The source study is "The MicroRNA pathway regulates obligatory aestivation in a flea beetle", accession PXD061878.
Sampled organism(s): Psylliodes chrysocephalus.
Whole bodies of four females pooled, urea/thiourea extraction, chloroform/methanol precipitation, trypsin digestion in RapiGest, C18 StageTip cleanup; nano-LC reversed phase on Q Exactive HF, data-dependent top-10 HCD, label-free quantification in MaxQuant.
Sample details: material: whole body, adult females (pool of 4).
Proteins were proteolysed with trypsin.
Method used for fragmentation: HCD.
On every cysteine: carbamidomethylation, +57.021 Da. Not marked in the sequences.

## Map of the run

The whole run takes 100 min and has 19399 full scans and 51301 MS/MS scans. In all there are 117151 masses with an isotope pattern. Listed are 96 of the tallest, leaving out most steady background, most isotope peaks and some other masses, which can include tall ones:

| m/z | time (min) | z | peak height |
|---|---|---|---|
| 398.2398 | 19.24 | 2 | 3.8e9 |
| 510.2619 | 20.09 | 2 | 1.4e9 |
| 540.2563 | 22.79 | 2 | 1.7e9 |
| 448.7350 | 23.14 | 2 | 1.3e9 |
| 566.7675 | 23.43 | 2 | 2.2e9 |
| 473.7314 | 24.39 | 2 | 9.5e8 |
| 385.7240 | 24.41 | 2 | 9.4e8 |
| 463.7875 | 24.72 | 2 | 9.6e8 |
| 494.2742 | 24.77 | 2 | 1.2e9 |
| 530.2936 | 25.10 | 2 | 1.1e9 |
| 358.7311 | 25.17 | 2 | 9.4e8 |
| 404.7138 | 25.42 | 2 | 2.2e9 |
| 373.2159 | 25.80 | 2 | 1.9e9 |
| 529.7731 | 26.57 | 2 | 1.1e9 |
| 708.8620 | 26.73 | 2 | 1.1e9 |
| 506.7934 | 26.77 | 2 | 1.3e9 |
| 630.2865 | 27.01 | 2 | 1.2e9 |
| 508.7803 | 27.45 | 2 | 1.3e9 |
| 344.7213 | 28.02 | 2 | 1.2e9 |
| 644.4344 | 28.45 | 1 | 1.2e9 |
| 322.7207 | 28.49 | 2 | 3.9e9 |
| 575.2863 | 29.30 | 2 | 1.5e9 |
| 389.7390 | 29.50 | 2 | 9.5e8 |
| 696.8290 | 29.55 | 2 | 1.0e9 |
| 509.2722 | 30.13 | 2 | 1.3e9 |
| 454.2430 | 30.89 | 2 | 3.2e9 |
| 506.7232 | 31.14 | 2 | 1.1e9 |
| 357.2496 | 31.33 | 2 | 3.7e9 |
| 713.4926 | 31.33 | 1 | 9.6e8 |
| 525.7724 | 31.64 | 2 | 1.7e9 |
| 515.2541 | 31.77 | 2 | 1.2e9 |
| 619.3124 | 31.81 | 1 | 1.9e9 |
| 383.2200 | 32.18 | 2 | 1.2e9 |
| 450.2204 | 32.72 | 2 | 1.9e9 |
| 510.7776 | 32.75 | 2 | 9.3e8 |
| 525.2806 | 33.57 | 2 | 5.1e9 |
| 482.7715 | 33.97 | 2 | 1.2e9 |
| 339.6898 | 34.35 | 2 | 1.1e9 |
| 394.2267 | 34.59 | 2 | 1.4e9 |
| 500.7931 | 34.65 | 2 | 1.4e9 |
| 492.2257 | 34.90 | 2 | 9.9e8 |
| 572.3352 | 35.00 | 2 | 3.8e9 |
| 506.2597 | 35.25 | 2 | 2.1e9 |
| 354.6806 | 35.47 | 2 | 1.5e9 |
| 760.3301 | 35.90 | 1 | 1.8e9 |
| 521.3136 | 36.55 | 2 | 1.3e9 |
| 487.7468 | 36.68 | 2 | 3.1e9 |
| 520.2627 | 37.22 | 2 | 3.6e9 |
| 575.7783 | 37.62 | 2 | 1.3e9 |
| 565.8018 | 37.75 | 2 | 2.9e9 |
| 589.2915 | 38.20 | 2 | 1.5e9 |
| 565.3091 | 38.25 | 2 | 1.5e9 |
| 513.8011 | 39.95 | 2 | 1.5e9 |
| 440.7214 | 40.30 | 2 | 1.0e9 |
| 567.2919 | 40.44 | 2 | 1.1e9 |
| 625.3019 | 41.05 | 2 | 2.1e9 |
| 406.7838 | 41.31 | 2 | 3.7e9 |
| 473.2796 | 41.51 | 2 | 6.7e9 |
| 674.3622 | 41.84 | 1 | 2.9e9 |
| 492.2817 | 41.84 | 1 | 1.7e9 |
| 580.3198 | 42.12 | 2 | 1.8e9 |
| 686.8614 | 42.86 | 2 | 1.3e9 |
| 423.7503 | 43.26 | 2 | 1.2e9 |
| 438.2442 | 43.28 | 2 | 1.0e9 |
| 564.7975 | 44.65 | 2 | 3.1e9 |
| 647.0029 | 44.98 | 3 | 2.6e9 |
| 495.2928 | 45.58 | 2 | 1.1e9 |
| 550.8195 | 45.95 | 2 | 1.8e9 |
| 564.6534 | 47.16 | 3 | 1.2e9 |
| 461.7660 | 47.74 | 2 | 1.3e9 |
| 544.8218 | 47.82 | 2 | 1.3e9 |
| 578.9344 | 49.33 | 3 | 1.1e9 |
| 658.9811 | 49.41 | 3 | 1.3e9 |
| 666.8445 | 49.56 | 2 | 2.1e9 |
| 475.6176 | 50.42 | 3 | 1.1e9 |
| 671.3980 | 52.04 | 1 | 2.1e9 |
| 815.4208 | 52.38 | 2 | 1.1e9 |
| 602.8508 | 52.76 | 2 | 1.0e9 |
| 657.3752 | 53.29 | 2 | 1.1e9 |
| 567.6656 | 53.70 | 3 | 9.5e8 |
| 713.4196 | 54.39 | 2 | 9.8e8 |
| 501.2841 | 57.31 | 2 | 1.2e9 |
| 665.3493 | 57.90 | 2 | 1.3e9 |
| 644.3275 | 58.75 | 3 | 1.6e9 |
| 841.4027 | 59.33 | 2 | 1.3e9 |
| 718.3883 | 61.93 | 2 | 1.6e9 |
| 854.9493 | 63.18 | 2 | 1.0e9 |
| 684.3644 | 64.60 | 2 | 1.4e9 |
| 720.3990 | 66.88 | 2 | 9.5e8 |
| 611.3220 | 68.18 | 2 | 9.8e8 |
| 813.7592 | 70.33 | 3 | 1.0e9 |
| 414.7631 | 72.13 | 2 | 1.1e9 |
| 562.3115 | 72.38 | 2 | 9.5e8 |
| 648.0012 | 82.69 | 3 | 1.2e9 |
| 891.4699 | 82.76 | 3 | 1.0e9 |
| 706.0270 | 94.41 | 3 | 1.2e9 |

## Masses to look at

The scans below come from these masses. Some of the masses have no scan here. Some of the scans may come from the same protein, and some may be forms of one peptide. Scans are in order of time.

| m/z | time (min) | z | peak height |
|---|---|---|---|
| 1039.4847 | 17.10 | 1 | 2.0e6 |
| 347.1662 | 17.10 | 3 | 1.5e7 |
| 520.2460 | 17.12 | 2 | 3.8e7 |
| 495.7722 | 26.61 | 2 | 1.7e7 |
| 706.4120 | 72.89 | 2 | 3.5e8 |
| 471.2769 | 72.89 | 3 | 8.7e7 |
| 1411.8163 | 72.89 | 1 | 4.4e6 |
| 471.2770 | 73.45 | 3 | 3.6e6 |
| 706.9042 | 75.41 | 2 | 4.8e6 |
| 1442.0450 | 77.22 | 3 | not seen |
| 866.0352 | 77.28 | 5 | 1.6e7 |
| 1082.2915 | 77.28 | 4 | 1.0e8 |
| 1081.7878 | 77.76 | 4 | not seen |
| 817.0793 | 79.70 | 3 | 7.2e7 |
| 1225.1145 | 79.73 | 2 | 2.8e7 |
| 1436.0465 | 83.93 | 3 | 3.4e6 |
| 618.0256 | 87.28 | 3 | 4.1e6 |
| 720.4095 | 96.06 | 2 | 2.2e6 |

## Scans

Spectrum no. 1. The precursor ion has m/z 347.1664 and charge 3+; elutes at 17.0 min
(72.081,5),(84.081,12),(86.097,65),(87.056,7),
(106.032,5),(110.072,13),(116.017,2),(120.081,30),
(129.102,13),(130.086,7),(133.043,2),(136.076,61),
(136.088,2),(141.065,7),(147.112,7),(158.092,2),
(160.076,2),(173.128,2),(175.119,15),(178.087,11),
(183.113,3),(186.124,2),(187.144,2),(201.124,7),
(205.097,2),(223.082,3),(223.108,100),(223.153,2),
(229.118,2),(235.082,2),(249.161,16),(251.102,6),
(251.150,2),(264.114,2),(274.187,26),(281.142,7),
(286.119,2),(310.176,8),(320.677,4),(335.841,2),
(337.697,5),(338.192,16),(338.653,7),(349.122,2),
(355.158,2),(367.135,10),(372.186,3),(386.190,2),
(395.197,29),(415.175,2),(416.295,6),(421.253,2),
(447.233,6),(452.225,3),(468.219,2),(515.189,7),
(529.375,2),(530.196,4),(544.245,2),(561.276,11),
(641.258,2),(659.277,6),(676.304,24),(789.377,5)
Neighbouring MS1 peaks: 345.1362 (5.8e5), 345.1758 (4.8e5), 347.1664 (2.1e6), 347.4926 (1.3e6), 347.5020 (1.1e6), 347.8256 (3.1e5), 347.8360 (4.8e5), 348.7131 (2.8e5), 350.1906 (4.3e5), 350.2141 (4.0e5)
Annotated peaks: {"84.08": "immonium K-17", "86.10": "immonium L/I", "87.06": "immonium N", "110.07": "immonium H", "129.10": "y1-18", "130.09": "y1-17", "136.08": "immonium Y", "147.11": "y1", "201.12": "int LD-28", "223.11": "a2", "229.12": "int LD", "251.10": "b2", "281.14": "y4^2", "310.18": "y2", "338.65": "y5^2", "367.14": "int DNH", "386.19": "y6-18^2", "395.20": "y6^2", "447.23": "y3", "468.22": "y7-17^2", "530.20": "int DNHY", "544.25": "y4-17", "561.28": "y4", "659.28": "y5-17", "676.30": "y5"}
Suggested sequence: SYLDNHYK
How sure: 99%
From: Mitochondrial-processing peptidase subunit beta (PSYICH_LOCUS8300, A0A9P0CSJ0)

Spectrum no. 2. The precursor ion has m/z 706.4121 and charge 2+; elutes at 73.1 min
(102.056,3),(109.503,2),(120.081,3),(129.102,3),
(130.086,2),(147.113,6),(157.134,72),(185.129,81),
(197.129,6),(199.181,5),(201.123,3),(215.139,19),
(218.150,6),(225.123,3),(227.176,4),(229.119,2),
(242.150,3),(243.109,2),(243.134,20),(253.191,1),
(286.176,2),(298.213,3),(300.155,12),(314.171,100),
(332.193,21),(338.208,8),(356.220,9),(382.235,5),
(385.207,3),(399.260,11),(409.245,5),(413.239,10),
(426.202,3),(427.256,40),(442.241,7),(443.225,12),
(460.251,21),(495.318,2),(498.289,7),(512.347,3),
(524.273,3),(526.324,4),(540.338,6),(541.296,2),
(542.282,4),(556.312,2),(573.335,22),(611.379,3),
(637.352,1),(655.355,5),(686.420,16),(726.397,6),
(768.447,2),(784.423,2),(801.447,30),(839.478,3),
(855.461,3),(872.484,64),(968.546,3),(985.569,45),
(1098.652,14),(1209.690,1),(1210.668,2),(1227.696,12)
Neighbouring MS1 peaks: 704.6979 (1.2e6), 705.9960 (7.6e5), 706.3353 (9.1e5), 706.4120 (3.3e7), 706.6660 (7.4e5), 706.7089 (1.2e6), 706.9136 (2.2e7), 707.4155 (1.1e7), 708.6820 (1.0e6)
Annotated peaks: {"102.06": "immonium E", "129.10": "y1-18", "130.09": "y1-17", "147.11": "y1", "157.13": "a2", "185.13": "b2", "199.18": "int IL-28", "201.12": "y2-17", "215.14": "int IE-28", "218.15": "y2", "225.12": "int IE-18", "227.18": "int IL", "229.12": "int DI", "242.15": "int IQ", "243.11": "int QN", "243.13": "int IE", "286.18": "a3", "298.21": "int ILA", "300.16": "int LAD", "314.17": "b3", "332.19": "y3", "338.21": "int IEI-18", "356.22": "int IEI", "399.26": "a4", "409.25": "b4-18", "413.24": "int ILAD", "427.26": "b4", "442.24": "y4-18", "443.23": "y4-17", "460.25": "y4", "512.35": "a5", "540.34": "b5", "556.31": "y5-17", "573.34": "y5", "611.38": "b6", "686.42": "y6", "726.40": "b7", "784.42": "y7-17", "801.45": "y7", "855.46": "y8-17", "872.48": "y8", "968.55": "y9-17", "985.57": "y9", "1098.65": "y10", "1209.69": "y11-18", "1210.67": "y11-17", "1227.70": "y11"}
Suggested sequence: AIEILADIIQNAK
How sure: 99%
From: Mitochondrial-processing peptidase subunit beta (PSYICH_LOCUS8300, A0A9P0CSJ0)

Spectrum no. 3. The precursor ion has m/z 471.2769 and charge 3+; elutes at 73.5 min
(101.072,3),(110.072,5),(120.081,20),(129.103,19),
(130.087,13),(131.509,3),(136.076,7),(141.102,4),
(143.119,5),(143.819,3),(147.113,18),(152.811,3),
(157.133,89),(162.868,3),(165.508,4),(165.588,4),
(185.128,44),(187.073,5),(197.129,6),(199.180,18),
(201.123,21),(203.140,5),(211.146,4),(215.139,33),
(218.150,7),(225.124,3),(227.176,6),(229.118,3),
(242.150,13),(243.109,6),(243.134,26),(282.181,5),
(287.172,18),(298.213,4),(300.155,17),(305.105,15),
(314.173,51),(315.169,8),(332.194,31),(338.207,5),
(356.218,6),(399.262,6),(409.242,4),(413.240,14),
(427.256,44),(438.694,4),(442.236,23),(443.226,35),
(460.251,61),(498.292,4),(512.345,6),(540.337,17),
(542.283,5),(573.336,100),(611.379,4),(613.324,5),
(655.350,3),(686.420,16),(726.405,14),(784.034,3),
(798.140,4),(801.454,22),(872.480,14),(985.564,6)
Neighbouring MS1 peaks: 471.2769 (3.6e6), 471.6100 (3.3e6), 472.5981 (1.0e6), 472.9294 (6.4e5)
Same neutral mass as scan 2, in a different charge state and at about the same time. The peaks in common include scan 2's y2, y3, y4, y5, y6, y7, y8 and y9.
Annotated peaks: {"101.07": "immonium Q", "129.10": "y1-18", "130.09": "y1-17", "147.11": "y1", "157.13": "a2", "185.13": "b2", "187.07": "int AD", "199.18": "int IL-28", "201.12": "y2-17", "215.14": "int IE-28", "218.15": "y2", "225.12": "int IE-18", "227.18": "int IL", "229.12": "int DI", "242.15": "int IQ", "243.11": "int QN", "243.13": "int IE", "287.17": "y5^2", "298.21": "int ILA", "300.16": "int LAD", "314.17": "b3", "315.17": "y3-17", "332.19": "y3", "338.21": "int IEI-18", "356.22": "int IEI", "399.26": "a4", "409.24": "b4-18", "413.24": "int ILAD", "427.26": "b4", "443.23": "y4-17", "460.25": "y4", "512.35": "a5", "540.34": "b5", "573.34": "y5", "611.38": "b6", "686.42": "y6", "726.41": "b7", "801.45": "y7", "872.48": "y8", "985.56": "y9"}
Suggested sequence: AIEILADIIQNAK
How sure: 99%
From: Mitochondrial-processing peptidase subunit beta (PSYICH_LOCUS8300, A0A9P0CSJ0)

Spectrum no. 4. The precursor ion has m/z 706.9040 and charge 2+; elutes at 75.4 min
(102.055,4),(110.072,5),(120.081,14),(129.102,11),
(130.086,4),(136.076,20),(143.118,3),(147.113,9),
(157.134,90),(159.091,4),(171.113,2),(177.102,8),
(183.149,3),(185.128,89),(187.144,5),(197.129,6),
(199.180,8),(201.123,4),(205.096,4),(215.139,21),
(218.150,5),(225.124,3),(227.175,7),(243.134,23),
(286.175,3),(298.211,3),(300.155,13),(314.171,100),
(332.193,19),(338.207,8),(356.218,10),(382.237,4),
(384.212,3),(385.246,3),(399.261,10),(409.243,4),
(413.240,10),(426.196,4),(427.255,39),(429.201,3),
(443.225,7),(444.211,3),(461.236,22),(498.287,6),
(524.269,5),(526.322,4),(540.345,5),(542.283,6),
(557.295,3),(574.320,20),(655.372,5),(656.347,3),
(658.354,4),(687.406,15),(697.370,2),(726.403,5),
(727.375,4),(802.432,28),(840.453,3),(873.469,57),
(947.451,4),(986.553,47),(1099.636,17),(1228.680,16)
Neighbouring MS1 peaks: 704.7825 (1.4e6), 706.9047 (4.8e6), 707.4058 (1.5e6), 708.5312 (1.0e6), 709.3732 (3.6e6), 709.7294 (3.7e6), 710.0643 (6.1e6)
Against scan 2, the neutral mass is about 0.98 Da heavier. The peaks in common include that scan's b2, b3, b4, b5, b7, y1, y2 and y3. Shifted by that mass: scan 2's y4 to 461.24, y5 to 574.32, y6 to 687.41, y7 to 802.43, y8 to 873.47.
Annotated peaks: {"102.06": "immonium E", "129.10": "y1-18", "130.09": "y1-17", "147.11": "y1", "157.13": "a2", "185.13": "b2", "199.18": "int IL-28", "201.12": "y2-17", "215.14": "int IE-28", "218.15": "y2", "225.12": "int IE-18", "227.18": "int IL", "243.13": "int IE", "286.18": "a3", "298.21": "int ILA", "300.16": "int LAD", "314.17": "b3", "332.19": "y3", "338.21": "int IEI-18", "356.22": "int IEI", "399.26": "a4", "409.24": "b4-18", "413.24": "int ILAD", "427.26": "b4", "443.23": "y4-18", "444.21": "y4-17", "461.24": "y4", "540.35": "b5", "557.30": "y5-17", "574.32": "y5", "687.41": "y6", "726.40": "b7", "802.43": "y7", "873.47": "y8", "986.55": "y9", "1099.64": "y10", "1228.68": "y11"}
Suggested sequence: AIEILADIIQ(+0.98)NAK
How sure: 95%
From: Mitochondrial-processing peptidase subunit beta (PSYICH_LOCUS8300, A0A9P0CSJ0)

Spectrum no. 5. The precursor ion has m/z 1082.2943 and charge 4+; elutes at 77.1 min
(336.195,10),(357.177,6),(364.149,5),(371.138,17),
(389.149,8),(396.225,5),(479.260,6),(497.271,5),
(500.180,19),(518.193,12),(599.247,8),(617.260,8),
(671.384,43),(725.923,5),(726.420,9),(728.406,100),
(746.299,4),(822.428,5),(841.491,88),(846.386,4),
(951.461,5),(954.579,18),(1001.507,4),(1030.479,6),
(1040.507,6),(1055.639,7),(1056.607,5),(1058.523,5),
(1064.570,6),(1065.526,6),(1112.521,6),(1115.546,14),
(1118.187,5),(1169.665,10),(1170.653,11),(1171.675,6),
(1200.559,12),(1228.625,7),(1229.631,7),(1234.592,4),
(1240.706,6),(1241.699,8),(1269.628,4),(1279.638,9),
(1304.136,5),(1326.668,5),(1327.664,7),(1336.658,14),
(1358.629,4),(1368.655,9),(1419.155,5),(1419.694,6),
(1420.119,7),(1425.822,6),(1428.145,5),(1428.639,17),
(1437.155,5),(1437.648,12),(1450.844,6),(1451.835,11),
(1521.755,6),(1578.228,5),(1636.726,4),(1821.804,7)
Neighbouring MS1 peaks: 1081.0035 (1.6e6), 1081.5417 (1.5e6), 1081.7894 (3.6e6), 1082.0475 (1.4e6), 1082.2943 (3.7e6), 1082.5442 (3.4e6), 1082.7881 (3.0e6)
Annotated peaks: {"336.20": "y6^2", "357.18": "int QEV", "371.14": "b3-18", "389.15": "b3", "396.23": "int PLAN", "497.27": "int PLANT", "500.18": "b4-18", "518.19": "b4", "599.25": "b5-18", "617.26": "b5", "671.38": "y6", "725.92": "y14^2", "726.42": "y14^2 M+1", "728.41": "y7", "746.30": "b6", "841.49": "y8", "954.58": "y9", "1169.67": "y11", "1240.71": "y12", "1241.70": "y12 M+1", "1428.15": "b25-18^2", "1428.64": "b25-17^2", "1437.16": "b25^2", "1437.65": "b25^2 M+1", "1450.84": "y14", "1451.84": "y14 M+1"}
Suggested sequence: EMQEVESNLQEVVFDHLHSTAYQGTPLANTILGPTANIR with an M+3 precursor
How sure: 60%
Other possibilities: EMQEVESN(+0.98)LQEVVFDHLHSTAYQGTPLANTILGPTANIR with an M+2 precursor (prob. 20%); EMQEVESNLQ(+0.98)EVVFDHLHSTAYQGTPLANTILGPTANIR with an M+2 precursor (prob. 5%)
From: Mitochondrial-processing peptidase subunit beta (PSYICH_LOCUS8300, A0A9P0CSJ0)

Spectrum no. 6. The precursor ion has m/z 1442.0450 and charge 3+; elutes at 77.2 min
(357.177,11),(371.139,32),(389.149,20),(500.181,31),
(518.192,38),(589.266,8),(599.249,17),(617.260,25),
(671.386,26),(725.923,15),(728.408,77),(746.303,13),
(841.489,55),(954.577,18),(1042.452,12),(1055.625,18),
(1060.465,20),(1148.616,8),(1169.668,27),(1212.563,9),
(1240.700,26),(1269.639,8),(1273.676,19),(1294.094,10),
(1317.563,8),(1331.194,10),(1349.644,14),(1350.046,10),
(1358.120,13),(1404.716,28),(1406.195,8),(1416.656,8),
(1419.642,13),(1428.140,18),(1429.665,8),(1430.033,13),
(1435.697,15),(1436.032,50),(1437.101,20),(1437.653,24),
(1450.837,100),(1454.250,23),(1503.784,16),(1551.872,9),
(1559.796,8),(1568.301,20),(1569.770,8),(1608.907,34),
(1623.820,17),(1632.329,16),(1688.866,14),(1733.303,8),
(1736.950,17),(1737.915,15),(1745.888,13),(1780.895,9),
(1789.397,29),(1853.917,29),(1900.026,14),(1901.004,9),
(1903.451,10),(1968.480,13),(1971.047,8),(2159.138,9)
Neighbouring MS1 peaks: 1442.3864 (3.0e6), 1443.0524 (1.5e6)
Annotated peaks: {"357.18": "int QEV", "371.14": "b3-18", "389.15": "b3", "500.18": "b4-18", "518.19": "b4", "589.27": "a5", "599.25": "b5-18", "617.26": "b5", "671.39": "y6", "725.92": "y14^2", "728.41": "y7", "746.30": "b6", "841.49": "y8", "954.58": "y9", "1042.45": "b9-18", "1055.63": "y10", "1060.47": "b9", "1148.62": "y22^2", "1169.67": "y11", "1212.56": "b21^2", "1240.70": "y12", "1273.68": "y24^2", "1294.09": "b22^2", "1317.56": "b11", "1331.19": "y25^2", "1358.12": "b23^2", "1404.72": "y26^2", "1416.66": "b12", "1428.14": "b25-18^2", "1435.70": "p-18^3", "1436.03": "p-17^3", "1450.84": "y14", "1454.25": "y27^2", "1503.78": "y28^2", "1551.87": "y15", "1559.80": "y29-17^2", "1568.30": "y29^2", "1608.91": "y16", "1623.82": "y30-17^2", "1632.33": "y30^2", "1688.87": "y31^2", "1733.30": "b31-17^2", "1736.95": "y17", "1745.89": "y32^2", "1780.90": "y33-17^2", "1789.40": "y33^2", "1853.92": "y34^2", "1900.03": "y18", "1903.45": "y35^2", "1971.05": "y19", "2159.14": "y21"}
Suggested sequence: EMQEVESNLQEVVFDHLHSTAYQGTPLANTILGPTANIR with an M+1 precursor
How sure: 99%
From: Mitochondrial-processing peptidase subunit beta (PSYICH_LOCUS8300, A0A9P0CSJ0)

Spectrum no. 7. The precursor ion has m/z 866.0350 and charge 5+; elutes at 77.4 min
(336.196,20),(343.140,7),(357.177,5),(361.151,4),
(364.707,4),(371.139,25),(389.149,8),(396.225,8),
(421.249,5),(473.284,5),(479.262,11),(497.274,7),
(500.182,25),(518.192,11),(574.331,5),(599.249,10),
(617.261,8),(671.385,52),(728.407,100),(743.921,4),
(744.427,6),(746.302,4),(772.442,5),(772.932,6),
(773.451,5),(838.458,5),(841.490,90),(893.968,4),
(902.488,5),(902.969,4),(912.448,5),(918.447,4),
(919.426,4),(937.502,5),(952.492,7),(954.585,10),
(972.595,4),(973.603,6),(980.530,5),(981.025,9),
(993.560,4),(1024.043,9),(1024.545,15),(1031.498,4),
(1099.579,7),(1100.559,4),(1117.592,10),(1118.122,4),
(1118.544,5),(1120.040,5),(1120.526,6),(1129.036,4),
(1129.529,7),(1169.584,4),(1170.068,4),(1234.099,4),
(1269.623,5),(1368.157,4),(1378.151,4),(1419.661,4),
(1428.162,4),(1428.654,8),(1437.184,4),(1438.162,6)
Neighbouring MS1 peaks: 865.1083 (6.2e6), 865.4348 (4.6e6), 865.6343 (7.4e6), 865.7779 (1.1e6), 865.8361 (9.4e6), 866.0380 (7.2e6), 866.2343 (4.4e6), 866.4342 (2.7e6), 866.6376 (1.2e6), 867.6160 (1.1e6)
Annotated peaks: {"336.20": "y6^2", "357.18": "int QEV", "361.15": "a3", "364.71": "y7^2", "371.14": "b3-18", "389.15": "b3", "396.23": "int PLAN", "421.25": "y8^2", "473.28": "y4", "497.27": "int PLANT", "500.18": "b4-18", "518.19": "b4", "574.33": "y5", "599.25": "b5-18", "617.26": "b5", "671.39": "y6", "728.41": "y7", "746.30": "b6", "841.49": "y8", "1428.16": "b25-18^2", "1428.65": "b25-17^2"}
Suggested sequence: EMQEVESNLQEVVFDHLHSTAYQGTPLANTILGPTANIR with an M+3 precursor
How sure: 80%
From: Mitochondrial-processing peptidase subunit beta (PSYICH_LOCUS8300, A0A9P0CSJ0), if the peptide is right

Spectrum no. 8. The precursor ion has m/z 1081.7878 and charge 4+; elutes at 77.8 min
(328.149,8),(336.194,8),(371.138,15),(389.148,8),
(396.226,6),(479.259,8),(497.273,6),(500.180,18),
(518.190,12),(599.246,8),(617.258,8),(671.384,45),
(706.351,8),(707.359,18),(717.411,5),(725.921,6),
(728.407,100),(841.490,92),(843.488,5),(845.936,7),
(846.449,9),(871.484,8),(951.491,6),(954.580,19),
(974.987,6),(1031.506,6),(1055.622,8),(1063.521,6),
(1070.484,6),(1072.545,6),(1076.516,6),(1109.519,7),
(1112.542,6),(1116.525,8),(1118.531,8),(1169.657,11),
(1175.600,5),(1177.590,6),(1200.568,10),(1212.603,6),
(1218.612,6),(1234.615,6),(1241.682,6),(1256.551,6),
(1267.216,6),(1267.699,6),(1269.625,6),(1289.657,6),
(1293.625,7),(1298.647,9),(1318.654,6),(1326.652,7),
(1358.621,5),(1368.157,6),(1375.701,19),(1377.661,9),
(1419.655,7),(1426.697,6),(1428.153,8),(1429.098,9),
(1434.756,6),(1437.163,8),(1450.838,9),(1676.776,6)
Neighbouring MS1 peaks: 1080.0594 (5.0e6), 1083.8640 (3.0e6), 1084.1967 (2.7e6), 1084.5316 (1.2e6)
Annotated peaks: {"336.19": "y6^2", "371.14": "b3-18", "389.15": "b3", "396.23": "int PLAN", "497.27": "int PLANT", "500.18": "b4-18", "518.19": "b4", "599.25": "b5-18", "617.26": "b5", "671.38": "y6", "717.41": "y14-17^2", "725.92": "y14^2", "728.41": "y7", "841.49": "y8", "954.58": "y9", "1055.62": "y10", "1169.66": "y11", "1428.15": "b25-18^2", "1437.16": "b25^2", "1450.84": "y14", "1676.78": "b30-17^2"}
Suggested sequence: EMQEVESNLQEVVFDHLHSTAYQGTPLANTILGPTANIR with an M+1 precursor
How sure: 40%
Other possibilities: EMQEVESN(+0.98)LQEVVFDHLHSTAYQGTPLANTILGPTANIR (prob. 20%); EMQEVESNLQ(+0.98)EVVFDHLHSTAYQGTPLANTILGPTANIR (prob. 10%); EMQEVESNLQEVVFDHLHSTAYQ(+0.98)GTPLANTILGPTANIR (prob. 10%)
From: Mitochondrial-processing peptidase subunit beta (PSYICH_LOCUS8300, A0A9P0CSJ0)

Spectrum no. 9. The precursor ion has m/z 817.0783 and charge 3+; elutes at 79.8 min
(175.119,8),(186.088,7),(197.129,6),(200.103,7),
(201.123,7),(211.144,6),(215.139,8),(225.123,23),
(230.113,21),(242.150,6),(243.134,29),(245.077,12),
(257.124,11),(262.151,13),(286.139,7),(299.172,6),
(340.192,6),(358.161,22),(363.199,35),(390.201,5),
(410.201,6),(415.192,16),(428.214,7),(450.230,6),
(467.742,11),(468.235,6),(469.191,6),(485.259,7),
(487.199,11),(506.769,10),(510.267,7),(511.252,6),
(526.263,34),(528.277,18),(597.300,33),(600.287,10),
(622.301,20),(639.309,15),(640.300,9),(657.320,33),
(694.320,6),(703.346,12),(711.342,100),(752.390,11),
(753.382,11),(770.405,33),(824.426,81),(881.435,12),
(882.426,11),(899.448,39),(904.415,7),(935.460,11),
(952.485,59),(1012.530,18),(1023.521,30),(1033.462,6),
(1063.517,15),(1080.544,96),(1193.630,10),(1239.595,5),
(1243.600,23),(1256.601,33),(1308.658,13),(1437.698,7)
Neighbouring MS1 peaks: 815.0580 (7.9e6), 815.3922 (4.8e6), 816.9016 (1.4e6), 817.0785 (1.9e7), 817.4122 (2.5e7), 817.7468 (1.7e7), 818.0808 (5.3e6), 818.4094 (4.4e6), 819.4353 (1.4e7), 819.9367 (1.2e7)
Annotated peaks: {"175.12": "y1", "186.09": "int QG", "200.10": "int AQ", "215.14": "int LE-28", "225.12": "int LE-18", "230.11": "b2", "242.15": "int QL", "243.13": "int LE", "245.08": "int ED", "257.12": "int GAQ", "262.15": "y2", "286.14": "int DLG", "299.17": "int GQL", "358.16": "int IED", "363.20": "y3", "415.19": "b4", "428.21": "int GQLE", "467.74": "y8-18^2", "468.24": "y8-17^2", "485.26": "int LEIE", "510.27": "b5-18", "511.25": "b5-17", "526.26": "y4", "528.28": "b5", "597.30": "y5", "639.31": "b6-18", "640.30": "b6-17", "657.32": "b6", "694.32": "y6-17", "711.34": "y6", "752.39": "b7-18", "753.38": "b7-17", "770.41": "b7", "824.43": "y7", "881.44": "b8-18", "882.43": "b8-17", "899.45": "b8", "935.46": "y8-17", "952.49": "y8", "1012.53": "b9", "1023.52": "y9", "1063.52": "y10-17", "1080.54": "y10", "1193.63": "y11", "1256.60": "b11", "1308.66": "y12", "1437.70": "y13"}
Suggested sequence: TQGQLEIEIEDLGAQLNAYTSR
How sure: 99%
From: Mitochondrial-processing peptidase subunit beta (PSYICH_LOCUS8300, A0A9P0CSJ0)

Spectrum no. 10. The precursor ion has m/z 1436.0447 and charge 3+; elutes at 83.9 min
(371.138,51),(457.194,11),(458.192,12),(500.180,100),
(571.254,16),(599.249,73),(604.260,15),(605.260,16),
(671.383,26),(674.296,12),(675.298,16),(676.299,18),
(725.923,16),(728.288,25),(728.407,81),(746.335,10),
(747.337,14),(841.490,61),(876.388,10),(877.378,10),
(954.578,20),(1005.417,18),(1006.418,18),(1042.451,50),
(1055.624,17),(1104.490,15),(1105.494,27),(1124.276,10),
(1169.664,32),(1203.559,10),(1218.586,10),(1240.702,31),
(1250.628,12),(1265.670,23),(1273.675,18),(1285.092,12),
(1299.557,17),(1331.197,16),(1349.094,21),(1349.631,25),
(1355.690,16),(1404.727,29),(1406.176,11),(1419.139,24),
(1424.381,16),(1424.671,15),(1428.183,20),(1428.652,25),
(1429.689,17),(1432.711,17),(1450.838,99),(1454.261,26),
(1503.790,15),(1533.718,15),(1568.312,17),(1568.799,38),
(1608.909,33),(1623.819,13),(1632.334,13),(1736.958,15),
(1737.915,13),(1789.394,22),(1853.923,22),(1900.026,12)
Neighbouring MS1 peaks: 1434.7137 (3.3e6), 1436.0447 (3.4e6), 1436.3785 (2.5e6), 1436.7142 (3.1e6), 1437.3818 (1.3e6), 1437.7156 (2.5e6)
Annotated peaks: {"371.14": "b3-18", "500.18": "b4-18", "599.25": "b5-18", "671.38": "y6", "725.92": "y14^2", "728.29": "b6-18", "728.41": "y7", "841.49": "y8", "954.58": "y9", "1042.45": "b9-18", "1055.62": "y10", "1169.66": "y11", "1240.70": "y12", "1273.68": "y24^2", "1331.20": "y25^2", "1404.73": "y26^2", "1428.65": "b25^2", "1450.84": "y14", "1454.26": "y27^2", "1503.79": "y28^2", "1533.72": "b27^2", "1568.31": "y29^2", "1608.91": "y16", "1623.82": "y30^2", "1736.96": "y17", "1900.03": "y18"}
Suggested sequence: EMQEVESNLQ(-17.03)EVVFDHLHSTAYQGTPLANTILGPTANIR
How sure: 60%
Other possibilities: EMQEVESN(-17.03)LQEVVFDHLHSTAYQGTPLANTILGPTANIR (prob. 10%)
From: Mitochondrial-processing peptidase subunit beta (PSYICH_LOCUS8300, A0A9P0CSJ0), if the peptide is right

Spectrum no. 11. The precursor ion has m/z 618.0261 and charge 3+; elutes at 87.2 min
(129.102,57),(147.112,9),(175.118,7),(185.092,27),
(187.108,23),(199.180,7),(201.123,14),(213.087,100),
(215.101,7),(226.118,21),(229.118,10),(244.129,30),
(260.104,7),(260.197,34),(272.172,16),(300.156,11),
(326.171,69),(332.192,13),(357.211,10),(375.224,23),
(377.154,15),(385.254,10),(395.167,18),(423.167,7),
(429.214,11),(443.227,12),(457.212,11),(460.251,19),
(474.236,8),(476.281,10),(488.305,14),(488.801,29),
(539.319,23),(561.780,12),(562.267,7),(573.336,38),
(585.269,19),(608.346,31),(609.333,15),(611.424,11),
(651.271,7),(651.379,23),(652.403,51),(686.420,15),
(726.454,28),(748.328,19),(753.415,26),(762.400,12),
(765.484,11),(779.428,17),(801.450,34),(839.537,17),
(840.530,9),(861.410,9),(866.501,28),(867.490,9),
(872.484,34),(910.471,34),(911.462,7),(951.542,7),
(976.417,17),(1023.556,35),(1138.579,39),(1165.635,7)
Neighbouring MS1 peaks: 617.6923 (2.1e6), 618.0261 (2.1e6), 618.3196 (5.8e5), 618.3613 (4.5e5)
Annotated peaks: {"129.10": "y1-18", "147.11": "y1", "187.11": "a2", "201.12": "y2-17", "215.10": "b2", "300.16": "int LAD", "332.19": "y3", "443.23": "y4-17", "460.25": "y4", "539.32": "int PKAIE", "573.34": "y5", "652.40": "int PKAIEI", "686.42": "y6", "753.42": "b7", "801.45": "y7", "866.50": "b8", "872.48": "y8", "1165.64": "b11"}
Suggested sequence: DVPKAIEILADIIQNAK with an M+1 precursor
How sure: 99%
From: Mitochondrial-processing peptidase subunit beta (PSYICH_LOCUS8300, A0A9P0CSJ0)

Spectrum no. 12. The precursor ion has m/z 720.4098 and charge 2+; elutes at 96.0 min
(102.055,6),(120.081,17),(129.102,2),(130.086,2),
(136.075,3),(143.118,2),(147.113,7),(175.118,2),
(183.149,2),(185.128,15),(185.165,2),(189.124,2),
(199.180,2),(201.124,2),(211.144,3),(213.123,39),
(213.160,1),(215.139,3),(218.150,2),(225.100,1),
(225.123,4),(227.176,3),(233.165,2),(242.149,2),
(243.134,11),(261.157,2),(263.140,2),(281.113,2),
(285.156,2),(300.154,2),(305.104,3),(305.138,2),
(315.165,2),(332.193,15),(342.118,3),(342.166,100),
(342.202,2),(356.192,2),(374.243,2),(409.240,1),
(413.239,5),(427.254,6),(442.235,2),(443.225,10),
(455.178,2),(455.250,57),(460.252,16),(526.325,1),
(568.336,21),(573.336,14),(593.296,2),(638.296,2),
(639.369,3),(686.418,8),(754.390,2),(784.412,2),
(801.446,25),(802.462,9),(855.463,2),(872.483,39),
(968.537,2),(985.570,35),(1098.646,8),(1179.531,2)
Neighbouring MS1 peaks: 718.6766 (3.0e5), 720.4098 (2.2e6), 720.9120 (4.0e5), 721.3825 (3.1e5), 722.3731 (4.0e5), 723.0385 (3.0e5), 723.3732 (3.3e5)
Relative to scan 2, the neutral mass is about 28.00 Da heavier. Recurring here: that scan's y3, y4, y5, y6, y7, y8, y9 and y10. Moved by the same mass: that scan's b2 to 213.12, b3 to 342.17, b4 to 455.25, b5 to 568.34, b6 to 639.37.
Annotated peaks: {"102.06": "immonium E", "129.10": "y1-18", "130.09": "y1-17", "147.11": "y1", "185.13": "a2", "199.18": "int IL-28", "201.12": "y2-17", "213.12": "b2", "215.14": "int IE-28", "218.15": "y2", "225.12": "int IE-18", "227.18": "int IL", "242.15": "int IQ", "243.13": "int IE", "300.15": "int LAD", "315.17": "y3-17", "332.19": "y3", "342.17": "b3", "342.20": "int DII", "356.19": "int IQN", "413.24": "int ILAD", "427.25": "a4", "443.23": "y4-17", "455.25": "b4", "460.25": "y4", "568.34": "b5", "573.34": "y5", "639.37": "b6", "686.42": "y6", "784.41": "y7-17", "801.45": "y7", "855.46": "y8-17", "872.48": "y8", "968.54": "y9-17", "985.57": "y9", "1098.65": "y10"}
Suggested sequence: (+27.99)-AIEILADIIQNAK
How sure: 90%
From: Mitochondrial-processing peptidase subunit beta (PSYICH_LOCUS8300, A0A9P0CSJ0)

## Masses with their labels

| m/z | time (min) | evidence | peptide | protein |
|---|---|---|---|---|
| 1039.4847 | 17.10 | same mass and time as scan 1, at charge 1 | SYLDNHYK | Mitochondrial-processing peptidase subunit beta (A0A9P0CSJ0) |
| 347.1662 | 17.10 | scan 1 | SYLDNHYK | Mitochondrial-processing peptidase subunit beta (A0A9P0CSJ0) |
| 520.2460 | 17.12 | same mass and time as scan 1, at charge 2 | SYLDNHYK | Mitochondrial-processing peptidase subunit beta (A0A9P0CSJ0) |
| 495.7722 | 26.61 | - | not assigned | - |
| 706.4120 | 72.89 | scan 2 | AIEILADIIQNAK | Mitochondrial-processing peptidase subunit beta (A0A9P0CSJ0) |
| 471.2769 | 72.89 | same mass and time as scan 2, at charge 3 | AIEILADIIQNAK | Mitochondrial-processing peptidase subunit beta (A0A9P0CSJ0) |
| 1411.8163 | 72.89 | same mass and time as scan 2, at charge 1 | AIEILADIIQNAK | Mitochondrial-processing peptidase subunit beta (A0A9P0CSJ0) |
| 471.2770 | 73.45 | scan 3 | AIEILADIIQNAK | Mitochondrial-processing peptidase subunit beta (A0A9P0CSJ0) |
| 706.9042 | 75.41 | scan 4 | AIEILADIIQ(+0.98)NAK | Mitochondrial-processing peptidase subunit beta (A0A9P0CSJ0) |
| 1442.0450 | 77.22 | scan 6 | EMQEVESNLQEVVFDHLHSTAYQGTPLANTILGPTANIR with an M+1 precursor | Mitochondrial-processing peptidase subunit beta (A0A9P0CSJ0) |
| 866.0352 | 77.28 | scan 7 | EMQEVESNLQEVVFDHLHSTAYQGTPLANTILGPTANIR with an M+3 precursor (uncertain) | Mitochondrial-processing peptidase subunit beta (A0A9P0CSJ0), if the peptide is right |
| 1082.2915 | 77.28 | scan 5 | EMQEVESNLQEVVFDHLHSTAYQGTPLANTILGPTANIR with an M+3 precursor (uncertain) | Mitochondrial-processing peptidase subunit beta (A0A9P0CSJ0) |
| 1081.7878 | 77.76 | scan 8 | EMQEVESNLQEVVFDHLHSTAYQGTPLANTILGPTANIR with an M+1 precursor (modification uncertain) | Mitochondrial-processing peptidase subunit beta (A0A9P0CSJ0) |
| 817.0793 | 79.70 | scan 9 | TQGQLEIEIEDLGAQLNAYTSR | Mitochondrial-processing peptidase subunit beta (A0A9P0CSJ0) |
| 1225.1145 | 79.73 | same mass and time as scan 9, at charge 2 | TQGQLEIEIEDLGAQLNAYTSR | Mitochondrial-processing peptidase subunit beta (A0A9P0CSJ0) |
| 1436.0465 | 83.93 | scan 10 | EMQEVESNLQ(-17.03)EVVFDHLHSTAYQGTPLANTILGPTANIR (uncertain) | Mitochondrial-processing peptidase subunit beta (A0A9P0CSJ0), if the peptide is right |
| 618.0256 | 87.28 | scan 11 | DVPKAIEILADIIQNAK with an M+1 precursor | Mitochondrial-processing peptidase subunit beta (A0A9P0CSJ0) |
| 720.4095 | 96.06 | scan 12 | (+27.99)-AIEILADIIQNAK | Mitochondrial-processing peptidase subunit beta (A0A9P0CSJ0) |

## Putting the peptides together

- Scans 1, 2, 3, 4, 5, 6, 8, 9, 11 and 12: 5 peptides of Mitochondrial-processing peptidase subunit beta (PSYICH_LOCUS8300, A0A9P0CSJ0). These scans cover residues 104-125, 138-154, 170-208 and 217-224 of its 430 residues. Scans 7 and 10 may belong here too.